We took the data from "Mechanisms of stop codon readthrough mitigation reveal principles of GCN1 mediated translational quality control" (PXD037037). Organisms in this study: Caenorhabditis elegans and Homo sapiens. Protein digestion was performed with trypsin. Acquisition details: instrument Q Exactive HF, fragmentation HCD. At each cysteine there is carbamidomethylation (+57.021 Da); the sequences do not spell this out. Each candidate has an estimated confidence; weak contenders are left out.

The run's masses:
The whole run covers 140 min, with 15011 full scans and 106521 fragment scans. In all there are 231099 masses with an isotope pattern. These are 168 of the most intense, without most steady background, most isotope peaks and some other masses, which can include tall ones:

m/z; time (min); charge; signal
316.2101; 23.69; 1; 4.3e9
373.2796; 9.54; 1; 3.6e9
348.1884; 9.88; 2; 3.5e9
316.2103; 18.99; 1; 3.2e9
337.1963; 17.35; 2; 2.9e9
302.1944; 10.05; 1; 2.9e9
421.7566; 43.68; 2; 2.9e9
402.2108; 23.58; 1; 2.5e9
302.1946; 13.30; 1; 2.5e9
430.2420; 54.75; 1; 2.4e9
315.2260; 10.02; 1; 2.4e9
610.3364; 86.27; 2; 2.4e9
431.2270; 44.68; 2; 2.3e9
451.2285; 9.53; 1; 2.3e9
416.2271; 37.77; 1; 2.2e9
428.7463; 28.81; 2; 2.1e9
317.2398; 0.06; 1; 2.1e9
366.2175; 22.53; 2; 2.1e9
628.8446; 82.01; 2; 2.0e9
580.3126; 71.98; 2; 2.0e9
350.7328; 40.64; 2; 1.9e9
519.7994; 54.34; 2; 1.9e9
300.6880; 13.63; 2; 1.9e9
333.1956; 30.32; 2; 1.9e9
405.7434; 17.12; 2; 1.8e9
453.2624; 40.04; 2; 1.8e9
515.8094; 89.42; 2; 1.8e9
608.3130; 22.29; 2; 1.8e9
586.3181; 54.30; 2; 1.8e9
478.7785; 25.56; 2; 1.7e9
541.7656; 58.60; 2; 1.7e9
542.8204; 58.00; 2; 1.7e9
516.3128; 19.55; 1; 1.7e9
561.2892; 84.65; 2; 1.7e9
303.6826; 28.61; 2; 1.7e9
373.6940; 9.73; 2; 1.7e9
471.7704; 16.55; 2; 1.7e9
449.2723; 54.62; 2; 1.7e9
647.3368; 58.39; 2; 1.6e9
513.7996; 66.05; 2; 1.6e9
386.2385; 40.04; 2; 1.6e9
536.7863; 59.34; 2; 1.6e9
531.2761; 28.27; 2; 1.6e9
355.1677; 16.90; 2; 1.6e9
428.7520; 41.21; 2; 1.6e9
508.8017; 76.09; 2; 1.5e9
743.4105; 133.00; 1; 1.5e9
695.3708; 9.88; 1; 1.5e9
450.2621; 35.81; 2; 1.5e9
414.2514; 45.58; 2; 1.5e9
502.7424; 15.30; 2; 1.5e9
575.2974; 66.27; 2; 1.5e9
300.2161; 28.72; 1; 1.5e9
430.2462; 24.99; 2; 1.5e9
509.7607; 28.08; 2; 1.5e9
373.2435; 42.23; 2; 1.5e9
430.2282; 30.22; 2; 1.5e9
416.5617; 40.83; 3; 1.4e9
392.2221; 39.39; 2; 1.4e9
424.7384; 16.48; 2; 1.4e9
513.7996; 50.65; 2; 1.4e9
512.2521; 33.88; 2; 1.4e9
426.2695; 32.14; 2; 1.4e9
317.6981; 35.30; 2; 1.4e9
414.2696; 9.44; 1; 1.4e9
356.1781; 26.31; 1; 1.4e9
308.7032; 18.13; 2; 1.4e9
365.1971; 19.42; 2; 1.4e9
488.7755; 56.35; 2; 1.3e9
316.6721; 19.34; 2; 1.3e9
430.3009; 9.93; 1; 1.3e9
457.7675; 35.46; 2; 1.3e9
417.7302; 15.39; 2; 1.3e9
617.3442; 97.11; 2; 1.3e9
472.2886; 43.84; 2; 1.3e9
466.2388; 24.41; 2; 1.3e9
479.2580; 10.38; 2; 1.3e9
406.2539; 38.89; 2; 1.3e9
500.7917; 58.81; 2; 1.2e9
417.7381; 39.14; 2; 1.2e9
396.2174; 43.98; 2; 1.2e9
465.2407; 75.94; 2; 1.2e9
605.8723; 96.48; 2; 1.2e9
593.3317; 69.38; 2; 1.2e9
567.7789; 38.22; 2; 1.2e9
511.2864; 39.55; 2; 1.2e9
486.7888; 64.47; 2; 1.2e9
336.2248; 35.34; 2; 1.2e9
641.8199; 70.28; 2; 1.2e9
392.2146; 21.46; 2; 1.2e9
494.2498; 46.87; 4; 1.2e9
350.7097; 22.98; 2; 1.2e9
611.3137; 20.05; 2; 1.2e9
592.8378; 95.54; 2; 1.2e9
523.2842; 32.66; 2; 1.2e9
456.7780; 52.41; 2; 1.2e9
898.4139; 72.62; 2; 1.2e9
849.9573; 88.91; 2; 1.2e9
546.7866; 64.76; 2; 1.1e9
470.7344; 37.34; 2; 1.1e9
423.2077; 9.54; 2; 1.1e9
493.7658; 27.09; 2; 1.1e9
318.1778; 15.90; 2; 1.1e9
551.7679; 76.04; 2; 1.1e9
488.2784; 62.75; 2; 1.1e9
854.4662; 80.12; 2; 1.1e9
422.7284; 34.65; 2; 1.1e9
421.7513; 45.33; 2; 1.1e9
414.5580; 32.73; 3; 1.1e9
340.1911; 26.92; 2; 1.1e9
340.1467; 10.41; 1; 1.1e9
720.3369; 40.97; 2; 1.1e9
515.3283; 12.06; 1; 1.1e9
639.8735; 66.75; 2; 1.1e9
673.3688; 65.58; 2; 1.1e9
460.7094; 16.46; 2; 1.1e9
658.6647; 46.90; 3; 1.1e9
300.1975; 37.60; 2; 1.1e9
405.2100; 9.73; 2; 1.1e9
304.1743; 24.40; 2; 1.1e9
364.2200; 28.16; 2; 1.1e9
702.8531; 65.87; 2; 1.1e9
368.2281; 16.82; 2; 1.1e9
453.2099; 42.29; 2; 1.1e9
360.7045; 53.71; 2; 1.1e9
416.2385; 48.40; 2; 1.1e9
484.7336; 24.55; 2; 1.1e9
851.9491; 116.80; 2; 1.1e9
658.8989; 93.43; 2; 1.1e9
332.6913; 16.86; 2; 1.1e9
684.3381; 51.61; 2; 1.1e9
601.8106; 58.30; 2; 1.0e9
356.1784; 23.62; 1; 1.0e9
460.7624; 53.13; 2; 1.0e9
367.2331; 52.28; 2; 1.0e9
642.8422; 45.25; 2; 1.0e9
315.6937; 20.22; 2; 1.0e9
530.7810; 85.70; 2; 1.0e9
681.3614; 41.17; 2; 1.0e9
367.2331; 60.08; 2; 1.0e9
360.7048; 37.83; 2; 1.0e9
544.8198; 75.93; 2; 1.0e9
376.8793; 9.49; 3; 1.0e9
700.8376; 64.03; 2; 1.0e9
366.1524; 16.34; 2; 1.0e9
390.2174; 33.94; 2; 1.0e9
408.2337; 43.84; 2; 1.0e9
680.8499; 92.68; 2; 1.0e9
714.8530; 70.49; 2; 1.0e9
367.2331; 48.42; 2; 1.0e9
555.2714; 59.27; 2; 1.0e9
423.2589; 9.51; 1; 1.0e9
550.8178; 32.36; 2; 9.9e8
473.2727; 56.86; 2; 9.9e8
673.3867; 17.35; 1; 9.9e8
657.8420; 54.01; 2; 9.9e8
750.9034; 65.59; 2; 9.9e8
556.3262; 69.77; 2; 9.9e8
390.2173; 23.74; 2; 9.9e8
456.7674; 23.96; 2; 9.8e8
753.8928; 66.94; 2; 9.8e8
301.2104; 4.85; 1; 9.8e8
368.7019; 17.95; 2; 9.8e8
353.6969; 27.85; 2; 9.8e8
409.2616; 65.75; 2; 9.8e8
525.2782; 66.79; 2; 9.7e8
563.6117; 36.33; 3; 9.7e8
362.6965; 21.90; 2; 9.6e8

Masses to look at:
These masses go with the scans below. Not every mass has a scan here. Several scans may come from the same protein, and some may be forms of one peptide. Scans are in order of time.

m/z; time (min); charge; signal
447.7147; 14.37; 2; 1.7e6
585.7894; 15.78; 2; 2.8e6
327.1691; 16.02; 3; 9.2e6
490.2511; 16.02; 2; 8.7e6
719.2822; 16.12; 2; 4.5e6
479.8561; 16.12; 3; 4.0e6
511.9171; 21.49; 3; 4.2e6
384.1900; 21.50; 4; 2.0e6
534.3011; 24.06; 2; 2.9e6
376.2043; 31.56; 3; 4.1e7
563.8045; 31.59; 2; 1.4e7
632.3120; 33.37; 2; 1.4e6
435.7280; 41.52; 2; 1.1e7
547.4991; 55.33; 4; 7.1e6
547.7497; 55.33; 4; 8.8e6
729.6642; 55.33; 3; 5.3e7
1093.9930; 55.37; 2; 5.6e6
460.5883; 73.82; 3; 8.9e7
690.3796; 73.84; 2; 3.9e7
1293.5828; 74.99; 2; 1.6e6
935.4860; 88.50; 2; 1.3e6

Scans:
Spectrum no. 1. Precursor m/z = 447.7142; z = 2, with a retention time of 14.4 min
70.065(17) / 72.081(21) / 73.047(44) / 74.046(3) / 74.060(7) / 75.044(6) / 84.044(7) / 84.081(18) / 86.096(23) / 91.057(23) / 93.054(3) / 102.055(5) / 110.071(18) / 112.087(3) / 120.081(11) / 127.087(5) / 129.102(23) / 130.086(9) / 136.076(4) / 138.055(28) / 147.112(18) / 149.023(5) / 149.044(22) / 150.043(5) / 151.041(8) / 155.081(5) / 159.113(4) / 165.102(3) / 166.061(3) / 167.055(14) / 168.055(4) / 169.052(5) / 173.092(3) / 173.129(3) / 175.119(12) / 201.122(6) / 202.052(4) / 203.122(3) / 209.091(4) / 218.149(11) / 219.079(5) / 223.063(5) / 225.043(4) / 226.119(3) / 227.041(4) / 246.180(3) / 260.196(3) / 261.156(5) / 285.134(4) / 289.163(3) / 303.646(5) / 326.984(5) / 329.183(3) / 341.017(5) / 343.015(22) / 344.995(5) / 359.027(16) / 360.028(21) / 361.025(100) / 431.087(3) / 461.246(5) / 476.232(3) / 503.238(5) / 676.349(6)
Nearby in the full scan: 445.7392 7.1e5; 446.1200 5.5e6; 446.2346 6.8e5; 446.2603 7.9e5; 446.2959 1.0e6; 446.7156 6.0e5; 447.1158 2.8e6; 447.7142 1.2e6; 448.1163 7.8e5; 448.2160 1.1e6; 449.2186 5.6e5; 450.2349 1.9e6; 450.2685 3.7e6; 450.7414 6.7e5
Labelled peaks:
y1-H2O: 129.102
immonium L/I: 86.096
immonium K-NH3: 84.081
y1: 147.112
y2: 218.149
y1-NH3: 130.086
immonium E-H2O: 84.044
y6: 676.349
y2-NH3: 201.122
b2-CH4SO: 155.081
immonium E: 102.055
b2: 219.079
y4: 476.232
y3-H2O: 329.183
Match: AM[+15.9949]SLEEAK (strong)

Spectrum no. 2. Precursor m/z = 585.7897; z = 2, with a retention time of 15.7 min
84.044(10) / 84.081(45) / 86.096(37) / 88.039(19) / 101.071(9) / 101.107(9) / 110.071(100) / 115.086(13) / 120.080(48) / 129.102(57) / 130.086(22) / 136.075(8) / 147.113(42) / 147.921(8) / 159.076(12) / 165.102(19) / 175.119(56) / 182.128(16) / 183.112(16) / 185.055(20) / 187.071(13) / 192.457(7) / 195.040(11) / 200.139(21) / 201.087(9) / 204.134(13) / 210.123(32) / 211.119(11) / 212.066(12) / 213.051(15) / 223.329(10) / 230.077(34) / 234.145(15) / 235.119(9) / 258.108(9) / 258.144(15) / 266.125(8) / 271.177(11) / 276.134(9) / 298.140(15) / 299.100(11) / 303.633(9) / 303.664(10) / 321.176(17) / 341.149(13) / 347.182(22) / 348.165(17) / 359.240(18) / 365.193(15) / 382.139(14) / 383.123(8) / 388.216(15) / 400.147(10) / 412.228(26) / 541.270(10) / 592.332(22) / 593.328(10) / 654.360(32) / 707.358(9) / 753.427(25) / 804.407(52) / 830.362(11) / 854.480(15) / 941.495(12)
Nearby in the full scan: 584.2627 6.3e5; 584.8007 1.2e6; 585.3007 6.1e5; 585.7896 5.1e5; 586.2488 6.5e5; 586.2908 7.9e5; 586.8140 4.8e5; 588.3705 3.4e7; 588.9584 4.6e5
Labelled peaks:
immonium H: 110.071
y1-H2O: 129.102
immonium K-NH3: 84.081
y1: 147.113
immonium L/I: 86.096
b2: 230.077
y5: 654.360
y3: 412.228
y6: 753.427
y1-NH3: 130.086
a1: 88.039
b2-NH3: 213.051
y7: 854.480
y2-NH3: 258.144
b2-H2O: 212.066
y8: 941.495
b3-H2O: 299.100
y4: 541.270
immonium E-H2O: 84.044
b4-H2O: 400.147
immonium Q: 101.071
immonium K: 101.107
Match: DNSTVLEHQK (very strong)

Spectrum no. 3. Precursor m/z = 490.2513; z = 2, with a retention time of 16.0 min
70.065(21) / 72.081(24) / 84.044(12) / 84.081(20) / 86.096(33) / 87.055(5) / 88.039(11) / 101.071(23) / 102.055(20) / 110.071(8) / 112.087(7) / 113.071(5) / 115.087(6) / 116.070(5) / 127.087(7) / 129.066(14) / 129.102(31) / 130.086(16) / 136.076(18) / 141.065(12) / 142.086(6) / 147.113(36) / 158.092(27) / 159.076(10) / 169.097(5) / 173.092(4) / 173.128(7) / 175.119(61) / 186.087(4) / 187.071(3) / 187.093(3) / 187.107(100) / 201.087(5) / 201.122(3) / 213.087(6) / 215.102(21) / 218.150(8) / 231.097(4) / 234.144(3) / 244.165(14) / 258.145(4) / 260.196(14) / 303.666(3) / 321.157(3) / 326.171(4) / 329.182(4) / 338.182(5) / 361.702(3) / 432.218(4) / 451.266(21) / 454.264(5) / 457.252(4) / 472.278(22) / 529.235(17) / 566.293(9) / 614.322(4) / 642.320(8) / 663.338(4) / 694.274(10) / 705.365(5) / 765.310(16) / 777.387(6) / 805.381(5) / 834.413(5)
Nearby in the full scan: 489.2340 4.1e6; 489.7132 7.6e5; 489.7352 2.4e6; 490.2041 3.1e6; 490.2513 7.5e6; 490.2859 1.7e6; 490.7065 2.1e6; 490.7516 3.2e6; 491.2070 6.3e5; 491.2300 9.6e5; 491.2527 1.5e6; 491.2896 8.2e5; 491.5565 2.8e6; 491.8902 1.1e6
Labelled peaks:
y1: 175.119
immonium L/I: 86.096
y1-NH3: 158.092
a2: 101.071
y3: 451.266
immonium E: 102.055
immonium Y: 136.076
b5: 529.235
b2: 129.066
immonium E-H2O: 84.044
immonium D: 88.039
y4: 566.293
b6: 642.320
immonium R-NH3: 112.087
a7: 777.387
y6-NH3: 834.413
y2: 338.182
b7: 805.381
y5-NH3: 705.365
a6: 614.322
y2-NH3: 321.157
y5²⁺: 361.702
Match: GAERDLYR (very strong)

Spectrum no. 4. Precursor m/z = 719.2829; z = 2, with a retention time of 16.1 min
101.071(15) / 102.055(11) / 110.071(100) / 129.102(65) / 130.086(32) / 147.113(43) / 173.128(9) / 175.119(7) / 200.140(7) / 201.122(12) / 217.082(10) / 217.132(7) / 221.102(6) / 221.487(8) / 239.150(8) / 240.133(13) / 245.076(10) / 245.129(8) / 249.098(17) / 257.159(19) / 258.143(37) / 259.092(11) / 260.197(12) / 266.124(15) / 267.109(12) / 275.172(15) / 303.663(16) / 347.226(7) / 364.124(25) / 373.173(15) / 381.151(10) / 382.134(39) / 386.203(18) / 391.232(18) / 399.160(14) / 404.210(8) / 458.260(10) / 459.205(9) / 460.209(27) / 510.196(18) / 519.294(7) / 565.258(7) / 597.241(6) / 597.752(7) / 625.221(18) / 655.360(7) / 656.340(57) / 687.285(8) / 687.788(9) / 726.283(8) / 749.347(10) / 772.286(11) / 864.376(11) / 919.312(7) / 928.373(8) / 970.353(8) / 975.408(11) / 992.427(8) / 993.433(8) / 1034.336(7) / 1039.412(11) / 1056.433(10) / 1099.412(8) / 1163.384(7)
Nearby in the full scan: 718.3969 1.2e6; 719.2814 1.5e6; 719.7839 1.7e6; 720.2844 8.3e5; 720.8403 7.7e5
Labelled peaks:
immonium H: 110.071
y1-H2O: 129.102
y1: 147.113
b3: 382.134
y2-NH3: 258.143
y1-NH3: 130.086
b3-H2O: 364.124
y2-H2O: 257.159
y3-H2O: 386.203
b4: 510.196
b5: 625.221
EH-H2O internal: 249.098
HQ internal: 266.124
immonium Q: 101.071
y2: 275.172
EH internal: 267.109
b6: 772.286
immonium E: 102.055
y8-NH3: 1039.412
a2: 217.082
HQD internal: 381.151
y6-CH4SO: 749.347
b2: 245.076
y8: 1056.433
parent-CH4SO²⁺+i: 687.788
y8-CH4SO+i: 993.433
y8-CH4SO: 992.427
y3: 404.210
b8-CH4SO: 970.353
y7: 928.373
parent-CH4SO²⁺: 687.285
b8: 1034.336
b7: 919.312
b9: 1163.384
y9²⁺: 597.241
Match: DEHQDFM[+15.9949]DEQK (very strong)

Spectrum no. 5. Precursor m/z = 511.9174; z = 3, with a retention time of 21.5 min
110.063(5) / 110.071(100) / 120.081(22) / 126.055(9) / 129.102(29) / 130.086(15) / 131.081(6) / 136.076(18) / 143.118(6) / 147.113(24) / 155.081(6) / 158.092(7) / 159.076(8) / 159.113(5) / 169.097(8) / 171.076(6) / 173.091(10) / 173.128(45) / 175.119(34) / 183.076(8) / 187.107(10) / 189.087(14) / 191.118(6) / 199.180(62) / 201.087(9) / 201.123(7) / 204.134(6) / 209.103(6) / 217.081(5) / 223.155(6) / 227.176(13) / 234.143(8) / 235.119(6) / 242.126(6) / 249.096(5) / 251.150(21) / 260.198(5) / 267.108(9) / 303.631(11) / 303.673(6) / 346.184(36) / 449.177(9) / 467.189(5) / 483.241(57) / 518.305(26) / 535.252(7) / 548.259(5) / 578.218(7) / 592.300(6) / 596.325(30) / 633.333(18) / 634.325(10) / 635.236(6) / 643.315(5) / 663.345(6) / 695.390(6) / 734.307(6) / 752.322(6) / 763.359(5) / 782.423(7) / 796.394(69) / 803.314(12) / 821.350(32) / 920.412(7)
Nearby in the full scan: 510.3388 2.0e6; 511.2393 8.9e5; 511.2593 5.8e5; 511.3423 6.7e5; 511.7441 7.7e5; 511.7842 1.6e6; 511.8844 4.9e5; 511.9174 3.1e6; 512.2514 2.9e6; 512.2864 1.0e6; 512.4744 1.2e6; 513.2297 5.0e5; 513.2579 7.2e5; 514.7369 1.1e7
Labelled peaks:
immonium H: 110.071
y4: 483.241
y3: 346.184
y1: 175.119
b8-H2O: 821.350
y5: 596.325
a2: 173.091
b4-H2O: 449.177
b2: 201.087
b2-H2O: 183.076
y7: 782.423
b5-H2O: 578.218
b9-H2O: 920.412
y1-NH3: 158.092
y4²⁺: 242.126
y6: 695.390
b7-H2O: 734.307
b7: 752.322
b6-H2O: 635.236
b4: 467.189
Match: EAEHEGVSVLHGNR (very strong)

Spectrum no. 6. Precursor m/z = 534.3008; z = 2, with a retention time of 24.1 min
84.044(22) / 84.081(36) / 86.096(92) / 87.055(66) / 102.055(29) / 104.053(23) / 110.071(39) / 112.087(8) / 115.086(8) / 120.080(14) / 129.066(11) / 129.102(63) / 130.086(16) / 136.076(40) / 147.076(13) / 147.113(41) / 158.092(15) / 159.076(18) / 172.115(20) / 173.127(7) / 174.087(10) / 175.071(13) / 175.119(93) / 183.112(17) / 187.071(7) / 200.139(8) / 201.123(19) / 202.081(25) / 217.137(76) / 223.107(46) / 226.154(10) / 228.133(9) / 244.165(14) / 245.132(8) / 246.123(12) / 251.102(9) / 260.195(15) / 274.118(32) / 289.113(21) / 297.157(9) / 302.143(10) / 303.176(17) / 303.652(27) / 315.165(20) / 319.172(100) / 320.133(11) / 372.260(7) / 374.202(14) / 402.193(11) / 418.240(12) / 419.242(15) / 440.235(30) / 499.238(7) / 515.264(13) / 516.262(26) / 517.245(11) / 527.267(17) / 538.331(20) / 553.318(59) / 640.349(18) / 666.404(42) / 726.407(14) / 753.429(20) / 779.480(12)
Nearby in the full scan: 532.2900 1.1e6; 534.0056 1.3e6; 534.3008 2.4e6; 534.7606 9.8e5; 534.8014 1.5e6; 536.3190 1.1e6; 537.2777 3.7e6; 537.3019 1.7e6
Labelled peaks:
y1: 175.119
immonium L/I: 86.096
a1: 87.055
y4: 553.318
y5: 666.404
immonium H: 110.071
y3: 440.235
b2: 202.081
immonium Q-NH3: 84.044
b3: 289.113
y2: 303.176
y1-NH3: 158.092
a4: 374.202
y6: 779.480
b4: 402.193
a2: 174.087
immonium R-NH3: 112.087
Match: NSSLIIHQR (moderate); alternatively NSILLSHQR (very weak)

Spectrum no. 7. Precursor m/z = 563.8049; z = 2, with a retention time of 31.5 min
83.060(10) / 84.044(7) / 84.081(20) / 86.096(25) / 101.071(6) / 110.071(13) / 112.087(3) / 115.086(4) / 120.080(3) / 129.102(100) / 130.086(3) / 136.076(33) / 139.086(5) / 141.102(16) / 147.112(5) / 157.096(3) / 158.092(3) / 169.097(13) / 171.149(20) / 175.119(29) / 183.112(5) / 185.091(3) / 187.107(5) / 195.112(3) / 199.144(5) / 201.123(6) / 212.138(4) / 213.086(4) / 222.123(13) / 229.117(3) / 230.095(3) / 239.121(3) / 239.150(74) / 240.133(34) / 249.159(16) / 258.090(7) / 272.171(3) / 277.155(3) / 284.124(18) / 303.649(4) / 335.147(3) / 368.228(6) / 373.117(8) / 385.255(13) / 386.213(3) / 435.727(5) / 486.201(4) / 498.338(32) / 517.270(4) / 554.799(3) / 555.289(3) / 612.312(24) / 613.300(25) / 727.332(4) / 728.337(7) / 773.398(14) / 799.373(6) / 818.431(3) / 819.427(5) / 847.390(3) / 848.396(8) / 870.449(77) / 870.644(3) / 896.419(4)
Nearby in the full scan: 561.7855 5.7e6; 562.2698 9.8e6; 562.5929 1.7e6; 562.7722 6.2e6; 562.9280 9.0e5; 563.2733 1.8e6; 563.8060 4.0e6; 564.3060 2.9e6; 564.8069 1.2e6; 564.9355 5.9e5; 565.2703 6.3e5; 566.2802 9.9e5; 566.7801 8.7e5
Labelled peaks:
y7: 870.449
b2-H2O: 239.150
b2-NH3: 240.133
y4: 498.338
y1: 175.119
immonium L/I: 86.096
immonium K-NH3: 84.081
y6: 773.398
y3: 385.255
PCD internal: 373.117
PC internal: 258.090
immonium Q-NH3: 84.044
DL-CO internal: 201.123
y3-NH3: 368.228
a1: 101.071
y7²⁺: 435.727
PCDL internal: 486.201
immonium R-NH3: 112.087
DL internal: 229.117
parent-NH3²⁺: 555.289
PC-CO internal: 230.095
parent-H2O²⁺: 554.799
y1-NH3: 158.092
Match: QKPCDLPLR (very strong)

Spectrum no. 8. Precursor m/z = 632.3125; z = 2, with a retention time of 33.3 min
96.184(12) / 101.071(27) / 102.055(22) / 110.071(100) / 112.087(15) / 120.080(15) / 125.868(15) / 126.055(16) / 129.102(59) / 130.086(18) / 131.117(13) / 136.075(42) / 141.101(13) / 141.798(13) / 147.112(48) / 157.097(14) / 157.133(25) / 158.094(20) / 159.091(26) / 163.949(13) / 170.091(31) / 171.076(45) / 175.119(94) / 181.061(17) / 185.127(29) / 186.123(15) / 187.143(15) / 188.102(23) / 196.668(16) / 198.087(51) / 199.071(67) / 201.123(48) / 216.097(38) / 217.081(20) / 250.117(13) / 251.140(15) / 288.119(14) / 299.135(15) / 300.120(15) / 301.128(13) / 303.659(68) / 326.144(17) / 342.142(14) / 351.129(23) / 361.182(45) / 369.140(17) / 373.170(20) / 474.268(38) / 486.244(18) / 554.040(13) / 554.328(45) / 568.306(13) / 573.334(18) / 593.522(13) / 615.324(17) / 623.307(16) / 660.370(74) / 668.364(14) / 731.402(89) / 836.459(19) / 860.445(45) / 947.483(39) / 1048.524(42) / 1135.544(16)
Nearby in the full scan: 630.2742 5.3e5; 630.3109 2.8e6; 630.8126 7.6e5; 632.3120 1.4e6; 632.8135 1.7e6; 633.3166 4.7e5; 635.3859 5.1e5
Labelled peaks:
y1: 175.119
y7: 731.402
y6: 660.370
b2-NH3: 199.071
b2-H2O: 198.087
y3: 361.182
y8: 860.445
y10: 1048.524
y9: 947.483
b2: 216.097
y4: 474.268
a1: 101.071
a2: 188.102
immonium E: 102.055
SE internal: 217.081
y1-NH3: 158.094
y5: 573.334
parent-H2O²⁺: 623.307
b3-NH3: 300.120
immonium R-NH3: 112.087
b3-H2O: 299.135
SEA internal: 288.119
Match: QSTSEASVLGER (very strong)

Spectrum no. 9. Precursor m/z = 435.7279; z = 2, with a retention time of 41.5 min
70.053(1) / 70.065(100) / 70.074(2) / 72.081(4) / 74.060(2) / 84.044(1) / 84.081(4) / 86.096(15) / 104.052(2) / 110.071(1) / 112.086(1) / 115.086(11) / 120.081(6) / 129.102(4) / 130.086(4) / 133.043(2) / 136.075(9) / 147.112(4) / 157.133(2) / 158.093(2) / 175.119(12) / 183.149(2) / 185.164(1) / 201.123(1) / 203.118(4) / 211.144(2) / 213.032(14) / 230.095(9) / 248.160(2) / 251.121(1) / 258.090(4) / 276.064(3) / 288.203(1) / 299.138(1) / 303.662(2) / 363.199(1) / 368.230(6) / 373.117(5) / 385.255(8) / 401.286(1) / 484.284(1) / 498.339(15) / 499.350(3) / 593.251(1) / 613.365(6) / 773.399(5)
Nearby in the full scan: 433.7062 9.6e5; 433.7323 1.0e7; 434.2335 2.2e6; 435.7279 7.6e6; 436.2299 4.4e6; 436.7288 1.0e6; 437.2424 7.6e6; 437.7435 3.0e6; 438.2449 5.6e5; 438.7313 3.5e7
Compared with scan 7, this peptide measures about 256.15 Da lighter. Recurring here: that scan's y1, y3, y4 and y6.
Labelled peaks:
immonium P: 70.065
immonium L/I: 86.096
y4: 498.339
y1: 175.119
a2: 230.095
y3: 385.255
y5: 613.365
y3-NH3: 368.230
y6: 773.399
b3: 373.117
b2: 258.090
CD internal: 276.064
y1-NH3: 158.093
LP-CO internal: 183.149
immonium C(cam): 133.043
LP internal: 211.144
y2: 288.203
immonium R-NH3: 112.086
Match: PCDLPLR (very strong)

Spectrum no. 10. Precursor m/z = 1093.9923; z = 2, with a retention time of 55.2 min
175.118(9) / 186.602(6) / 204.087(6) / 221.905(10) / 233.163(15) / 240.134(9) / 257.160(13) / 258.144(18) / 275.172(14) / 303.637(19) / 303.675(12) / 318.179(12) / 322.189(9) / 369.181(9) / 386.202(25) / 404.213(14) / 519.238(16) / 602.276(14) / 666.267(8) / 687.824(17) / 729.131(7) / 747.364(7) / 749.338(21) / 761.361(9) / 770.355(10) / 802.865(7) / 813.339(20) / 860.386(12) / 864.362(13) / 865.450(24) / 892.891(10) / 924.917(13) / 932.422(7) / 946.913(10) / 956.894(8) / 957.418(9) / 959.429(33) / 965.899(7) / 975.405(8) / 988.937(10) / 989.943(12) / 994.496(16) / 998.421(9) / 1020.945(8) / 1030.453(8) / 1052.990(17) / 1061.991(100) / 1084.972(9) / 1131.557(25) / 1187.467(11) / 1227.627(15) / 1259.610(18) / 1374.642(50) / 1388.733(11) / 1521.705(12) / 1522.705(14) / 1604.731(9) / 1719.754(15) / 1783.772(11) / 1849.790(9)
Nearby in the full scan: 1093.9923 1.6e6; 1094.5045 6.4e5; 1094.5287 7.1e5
Compared with scan 4, this peptide measures about 749.42 Da heavier. Recurring here: scan 4's y2 and y3. Shifted by that mass: that scan's b2 to 994.496 (b8 here), b3 to 1131.557 (b9 here), b4 to 1259.610 (b10 here), b5 to 1374.642 (b11 here), b6 to 1521.705 (b12 here).
Labelled peaks:
parent-CH4SO²⁺: 1061.991
b11: 1374.642
y3-H2O: 386.202
b9: 1131.557
b7: 865.450
y6: 813.339
y2-NH3: 258.144
b10: 1259.610
b11²⁺: 687.824
b8: 994.496
y4: 519.238
a2: 233.163
y5-CH4SO: 602.276
y2: 275.172
b12+i: 1522.705
y3: 404.213
y2-H2O: 257.160
b3: 318.179
b12: 1521.705
b14: 1783.772
b12²⁺: 761.361
parent-H2O²⁺: 1084.972
b16²⁺: 1020.945
b15²⁺: 956.894
y5: 666.267
Match: FLGLYRDEHQDFM[+15.9949]DEQK (very strong)

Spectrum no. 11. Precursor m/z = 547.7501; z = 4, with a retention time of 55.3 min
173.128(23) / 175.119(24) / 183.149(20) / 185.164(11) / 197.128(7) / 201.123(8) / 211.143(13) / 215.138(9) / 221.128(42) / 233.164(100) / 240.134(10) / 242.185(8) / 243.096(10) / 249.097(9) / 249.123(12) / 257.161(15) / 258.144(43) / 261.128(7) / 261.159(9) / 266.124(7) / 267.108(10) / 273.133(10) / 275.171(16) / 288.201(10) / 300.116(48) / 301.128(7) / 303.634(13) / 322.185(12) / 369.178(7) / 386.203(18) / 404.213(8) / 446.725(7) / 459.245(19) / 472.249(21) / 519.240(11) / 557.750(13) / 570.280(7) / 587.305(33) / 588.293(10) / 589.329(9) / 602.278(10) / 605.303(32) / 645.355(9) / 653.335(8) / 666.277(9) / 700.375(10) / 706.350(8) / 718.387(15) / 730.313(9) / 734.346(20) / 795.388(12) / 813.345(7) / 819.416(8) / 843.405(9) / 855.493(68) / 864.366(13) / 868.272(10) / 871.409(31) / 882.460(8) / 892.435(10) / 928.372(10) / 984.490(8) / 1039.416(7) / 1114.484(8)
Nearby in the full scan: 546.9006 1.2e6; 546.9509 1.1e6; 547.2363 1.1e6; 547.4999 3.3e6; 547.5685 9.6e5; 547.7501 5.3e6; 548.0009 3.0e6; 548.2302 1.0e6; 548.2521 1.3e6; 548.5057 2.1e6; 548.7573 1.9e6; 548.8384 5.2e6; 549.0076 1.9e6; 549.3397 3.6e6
Labelled peaks:
a2: 233.164
y2-NH3: 258.144
y3-H2O: 386.203
y2: 275.171
y2-H2O: 257.161
y7-CH4SO: 864.366
y4: 519.240
y7: 928.372
y5-CH4SO: 602.278
b2: 261.159
y5: 666.277
y3: 404.213
y6: 813.345
Match: FLGLYRDEHQDFM[+15.9949]DEQK selected as M+1 (strong)

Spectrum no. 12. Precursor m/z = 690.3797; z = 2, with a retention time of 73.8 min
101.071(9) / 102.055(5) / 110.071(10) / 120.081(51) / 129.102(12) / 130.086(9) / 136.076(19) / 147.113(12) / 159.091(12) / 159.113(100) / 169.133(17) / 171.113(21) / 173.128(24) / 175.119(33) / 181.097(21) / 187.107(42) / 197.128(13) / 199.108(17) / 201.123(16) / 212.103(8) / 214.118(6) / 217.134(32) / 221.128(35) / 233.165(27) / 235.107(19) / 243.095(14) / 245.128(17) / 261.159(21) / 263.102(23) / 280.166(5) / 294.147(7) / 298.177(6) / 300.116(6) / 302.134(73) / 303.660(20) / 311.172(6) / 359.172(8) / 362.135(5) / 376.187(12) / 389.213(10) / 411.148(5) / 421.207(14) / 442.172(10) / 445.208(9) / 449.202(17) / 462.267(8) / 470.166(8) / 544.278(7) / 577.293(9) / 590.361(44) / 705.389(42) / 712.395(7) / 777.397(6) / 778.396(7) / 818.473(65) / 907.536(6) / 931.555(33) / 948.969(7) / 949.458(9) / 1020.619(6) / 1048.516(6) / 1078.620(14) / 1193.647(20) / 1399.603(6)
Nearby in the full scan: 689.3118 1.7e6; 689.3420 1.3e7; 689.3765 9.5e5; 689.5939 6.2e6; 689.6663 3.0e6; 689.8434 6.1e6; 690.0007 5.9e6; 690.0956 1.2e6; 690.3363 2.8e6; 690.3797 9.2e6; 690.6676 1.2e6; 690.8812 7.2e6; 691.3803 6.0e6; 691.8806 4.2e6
Labelled peaks:
a2: 159.113
b3: 302.134
y7: 818.473
immonium F: 120.081
y5: 590.361
y6: 705.389
b2: 187.107
y8: 931.555
FL-CO internal: 233.165
SL-CO internal: 173.128
DF internal: 263.102
FL internal: 261.159
y10: 1193.647
DF-CO internal: 235.107
b4: 449.202
SL internal: 201.123
a4: 421.207
y9: 1078.620
y1: 147.113
y1-H2O: 129.102
DFL internal: 376.187
y1-NH3: 130.086
b5-H2O: 544.278
Match: SVDFLLDSSLRK (very strong)

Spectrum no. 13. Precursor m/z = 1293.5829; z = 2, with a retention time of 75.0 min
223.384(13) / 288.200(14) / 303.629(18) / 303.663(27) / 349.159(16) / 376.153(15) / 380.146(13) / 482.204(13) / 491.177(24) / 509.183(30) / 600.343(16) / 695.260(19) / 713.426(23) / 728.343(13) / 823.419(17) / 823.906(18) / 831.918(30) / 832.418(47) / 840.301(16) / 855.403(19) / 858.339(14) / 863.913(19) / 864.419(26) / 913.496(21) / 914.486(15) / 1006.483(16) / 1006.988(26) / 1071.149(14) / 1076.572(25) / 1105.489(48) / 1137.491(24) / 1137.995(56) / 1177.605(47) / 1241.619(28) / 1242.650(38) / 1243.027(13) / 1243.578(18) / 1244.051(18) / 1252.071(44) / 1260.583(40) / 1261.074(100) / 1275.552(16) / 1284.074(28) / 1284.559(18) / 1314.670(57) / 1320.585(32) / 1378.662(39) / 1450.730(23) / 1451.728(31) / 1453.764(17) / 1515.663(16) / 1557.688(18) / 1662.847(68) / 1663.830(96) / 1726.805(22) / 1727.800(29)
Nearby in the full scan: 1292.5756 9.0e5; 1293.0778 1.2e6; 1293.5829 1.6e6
Labelled peaks:
y11-CH4SO: 1314.670
y10-CH4SO: 1177.605
y14-CH4SO²⁺+i: 832.418
y11: 1378.662
y12-CH4SO: 1451.728
b4: 509.183
y14-CH4SO²⁺: 831.918
y14+i: 1727.800
parent-NH3²⁺: 1284.074
y10: 1241.619
y14²⁺+i: 864.419
b4-H2O: 491.177
y6-CH4SO: 713.426
y14: 1726.805
y8-CH4SO: 913.496
y14²⁺: 863.913
y14-NH3²⁺: 855.403
b5: 695.260
b6-H2O: 840.301
y5-CH4SO: 600.343
b3-H2O: 376.153
y2: 288.200
Match: ETYDWYPNHHTYAELM[+15.9949]QTLR selected as M+2 (strong)

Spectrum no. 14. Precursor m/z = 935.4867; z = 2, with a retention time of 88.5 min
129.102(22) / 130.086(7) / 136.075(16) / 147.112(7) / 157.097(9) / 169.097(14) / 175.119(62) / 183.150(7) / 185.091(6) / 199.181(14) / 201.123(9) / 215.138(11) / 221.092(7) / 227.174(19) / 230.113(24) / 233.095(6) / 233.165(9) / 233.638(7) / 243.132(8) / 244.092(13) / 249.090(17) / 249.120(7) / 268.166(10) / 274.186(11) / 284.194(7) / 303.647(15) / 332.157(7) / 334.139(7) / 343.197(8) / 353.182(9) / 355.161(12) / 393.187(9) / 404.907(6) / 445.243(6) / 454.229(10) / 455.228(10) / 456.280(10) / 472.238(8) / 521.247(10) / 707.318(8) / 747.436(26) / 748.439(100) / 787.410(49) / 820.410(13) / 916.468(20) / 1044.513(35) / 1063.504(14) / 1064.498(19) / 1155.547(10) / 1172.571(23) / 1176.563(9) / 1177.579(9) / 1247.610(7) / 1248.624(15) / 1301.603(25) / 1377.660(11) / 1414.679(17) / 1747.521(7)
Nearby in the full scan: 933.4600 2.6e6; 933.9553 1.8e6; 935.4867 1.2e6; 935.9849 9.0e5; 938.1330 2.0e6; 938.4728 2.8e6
Labelled peaks:
y1: 175.119
y6: 787.410
y9: 1044.513
y11: 1301.603
y10: 1172.571
y7: 916.468
b2: 227.174
y12: 1414.679
a2: 199.181
GAEP internal: 355.161
y2: 274.186
b4: 456.280
y10-NH3: 1155.547
TQLE internal: 472.238
ITQ internal: 343.197
Match: LITQLEQGAEPWTEVR (very strong)

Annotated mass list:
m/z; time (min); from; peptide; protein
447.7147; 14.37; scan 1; AM[+15.9949]SLEEAK; UTP14A (or a close relative)
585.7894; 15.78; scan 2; DNSTVLEHQK; ZNF485
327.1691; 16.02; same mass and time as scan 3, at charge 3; GAERDLYR; MTFP1
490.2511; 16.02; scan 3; GAERDLYR; MTFP1
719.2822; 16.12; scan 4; DEHQDFM[+15.9949]DEQK; MRPS33
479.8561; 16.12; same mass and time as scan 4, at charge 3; DEHQDFM[+15.9949]DEQK; MRPS33
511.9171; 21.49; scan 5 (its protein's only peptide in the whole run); EAEHEGVSVLHGNR; GXYLT2 (rests on one peptide)
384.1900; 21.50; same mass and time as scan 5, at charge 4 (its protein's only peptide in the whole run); EAEHEGVSVLHGNR; GXYLT2 (rests on one peptide)
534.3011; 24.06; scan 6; NSSLIIHQR (uncertain); -
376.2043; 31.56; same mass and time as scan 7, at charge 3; QKPCDLPLR; IGF2BP3
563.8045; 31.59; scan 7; QKPCDLPLR; IGF2BP3
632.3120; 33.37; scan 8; QSTSEASVLGER; ZNF485
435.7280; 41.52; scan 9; PCDLPLR; IGF2BP3
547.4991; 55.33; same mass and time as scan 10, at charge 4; FLGLYRDEHQDFM[+15.9949]DEQK; MRPS33
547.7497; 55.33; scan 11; FLGLYRDEHQDFM[+15.9949]DEQK selected as M+1; MRPS33
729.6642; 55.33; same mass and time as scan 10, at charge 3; FLGLYRDEHQDFM[+15.9949]DEQK; MRPS33
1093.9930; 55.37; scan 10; FLGLYRDEHQDFM[+15.9949]DEQK; MRPS33
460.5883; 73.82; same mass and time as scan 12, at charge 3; SVDFLLDSSLRK; MTFP1
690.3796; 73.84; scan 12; SVDFLLDSSLRK; MTFP1
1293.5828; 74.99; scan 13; ETYDWYPNHHTYAELM[+15.9949]QTLR selected as M+2; MRPS33
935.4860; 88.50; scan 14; LITQLEQGAEPWTEVR; ZNF485

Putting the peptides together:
- Scans 2, 8 and 14: 3 peptides of Zinc finger protein 485 (ZNF485, Q8NCK3, Homo sapiens). These scans cover residues 59-74, 97-108 and 281-290 of its 441 residues.
- Scans 3 and 12: 2 peptides of Mitochondrial fission process protein 1 (MTFP1, Q9UDX5, Homo sapiens). These scans cover residues 8-15 and 144-155 of its 166 residues.
- Scans 4, 10, 11 and 13: 3 peptides of Small ribosomal subunit protein mS33 (MRPS33, Q9Y291, Homo sapiens). These scans cover residues 47-83 of its 106 residues.
- Scans 7 and 9: 2 peptides of Insulin-like growth factor 2 mRNA-binding protein 3 (IGF2BP3, O00425, Homo sapiens). These scans cover residues 191-199 of its 579 residues.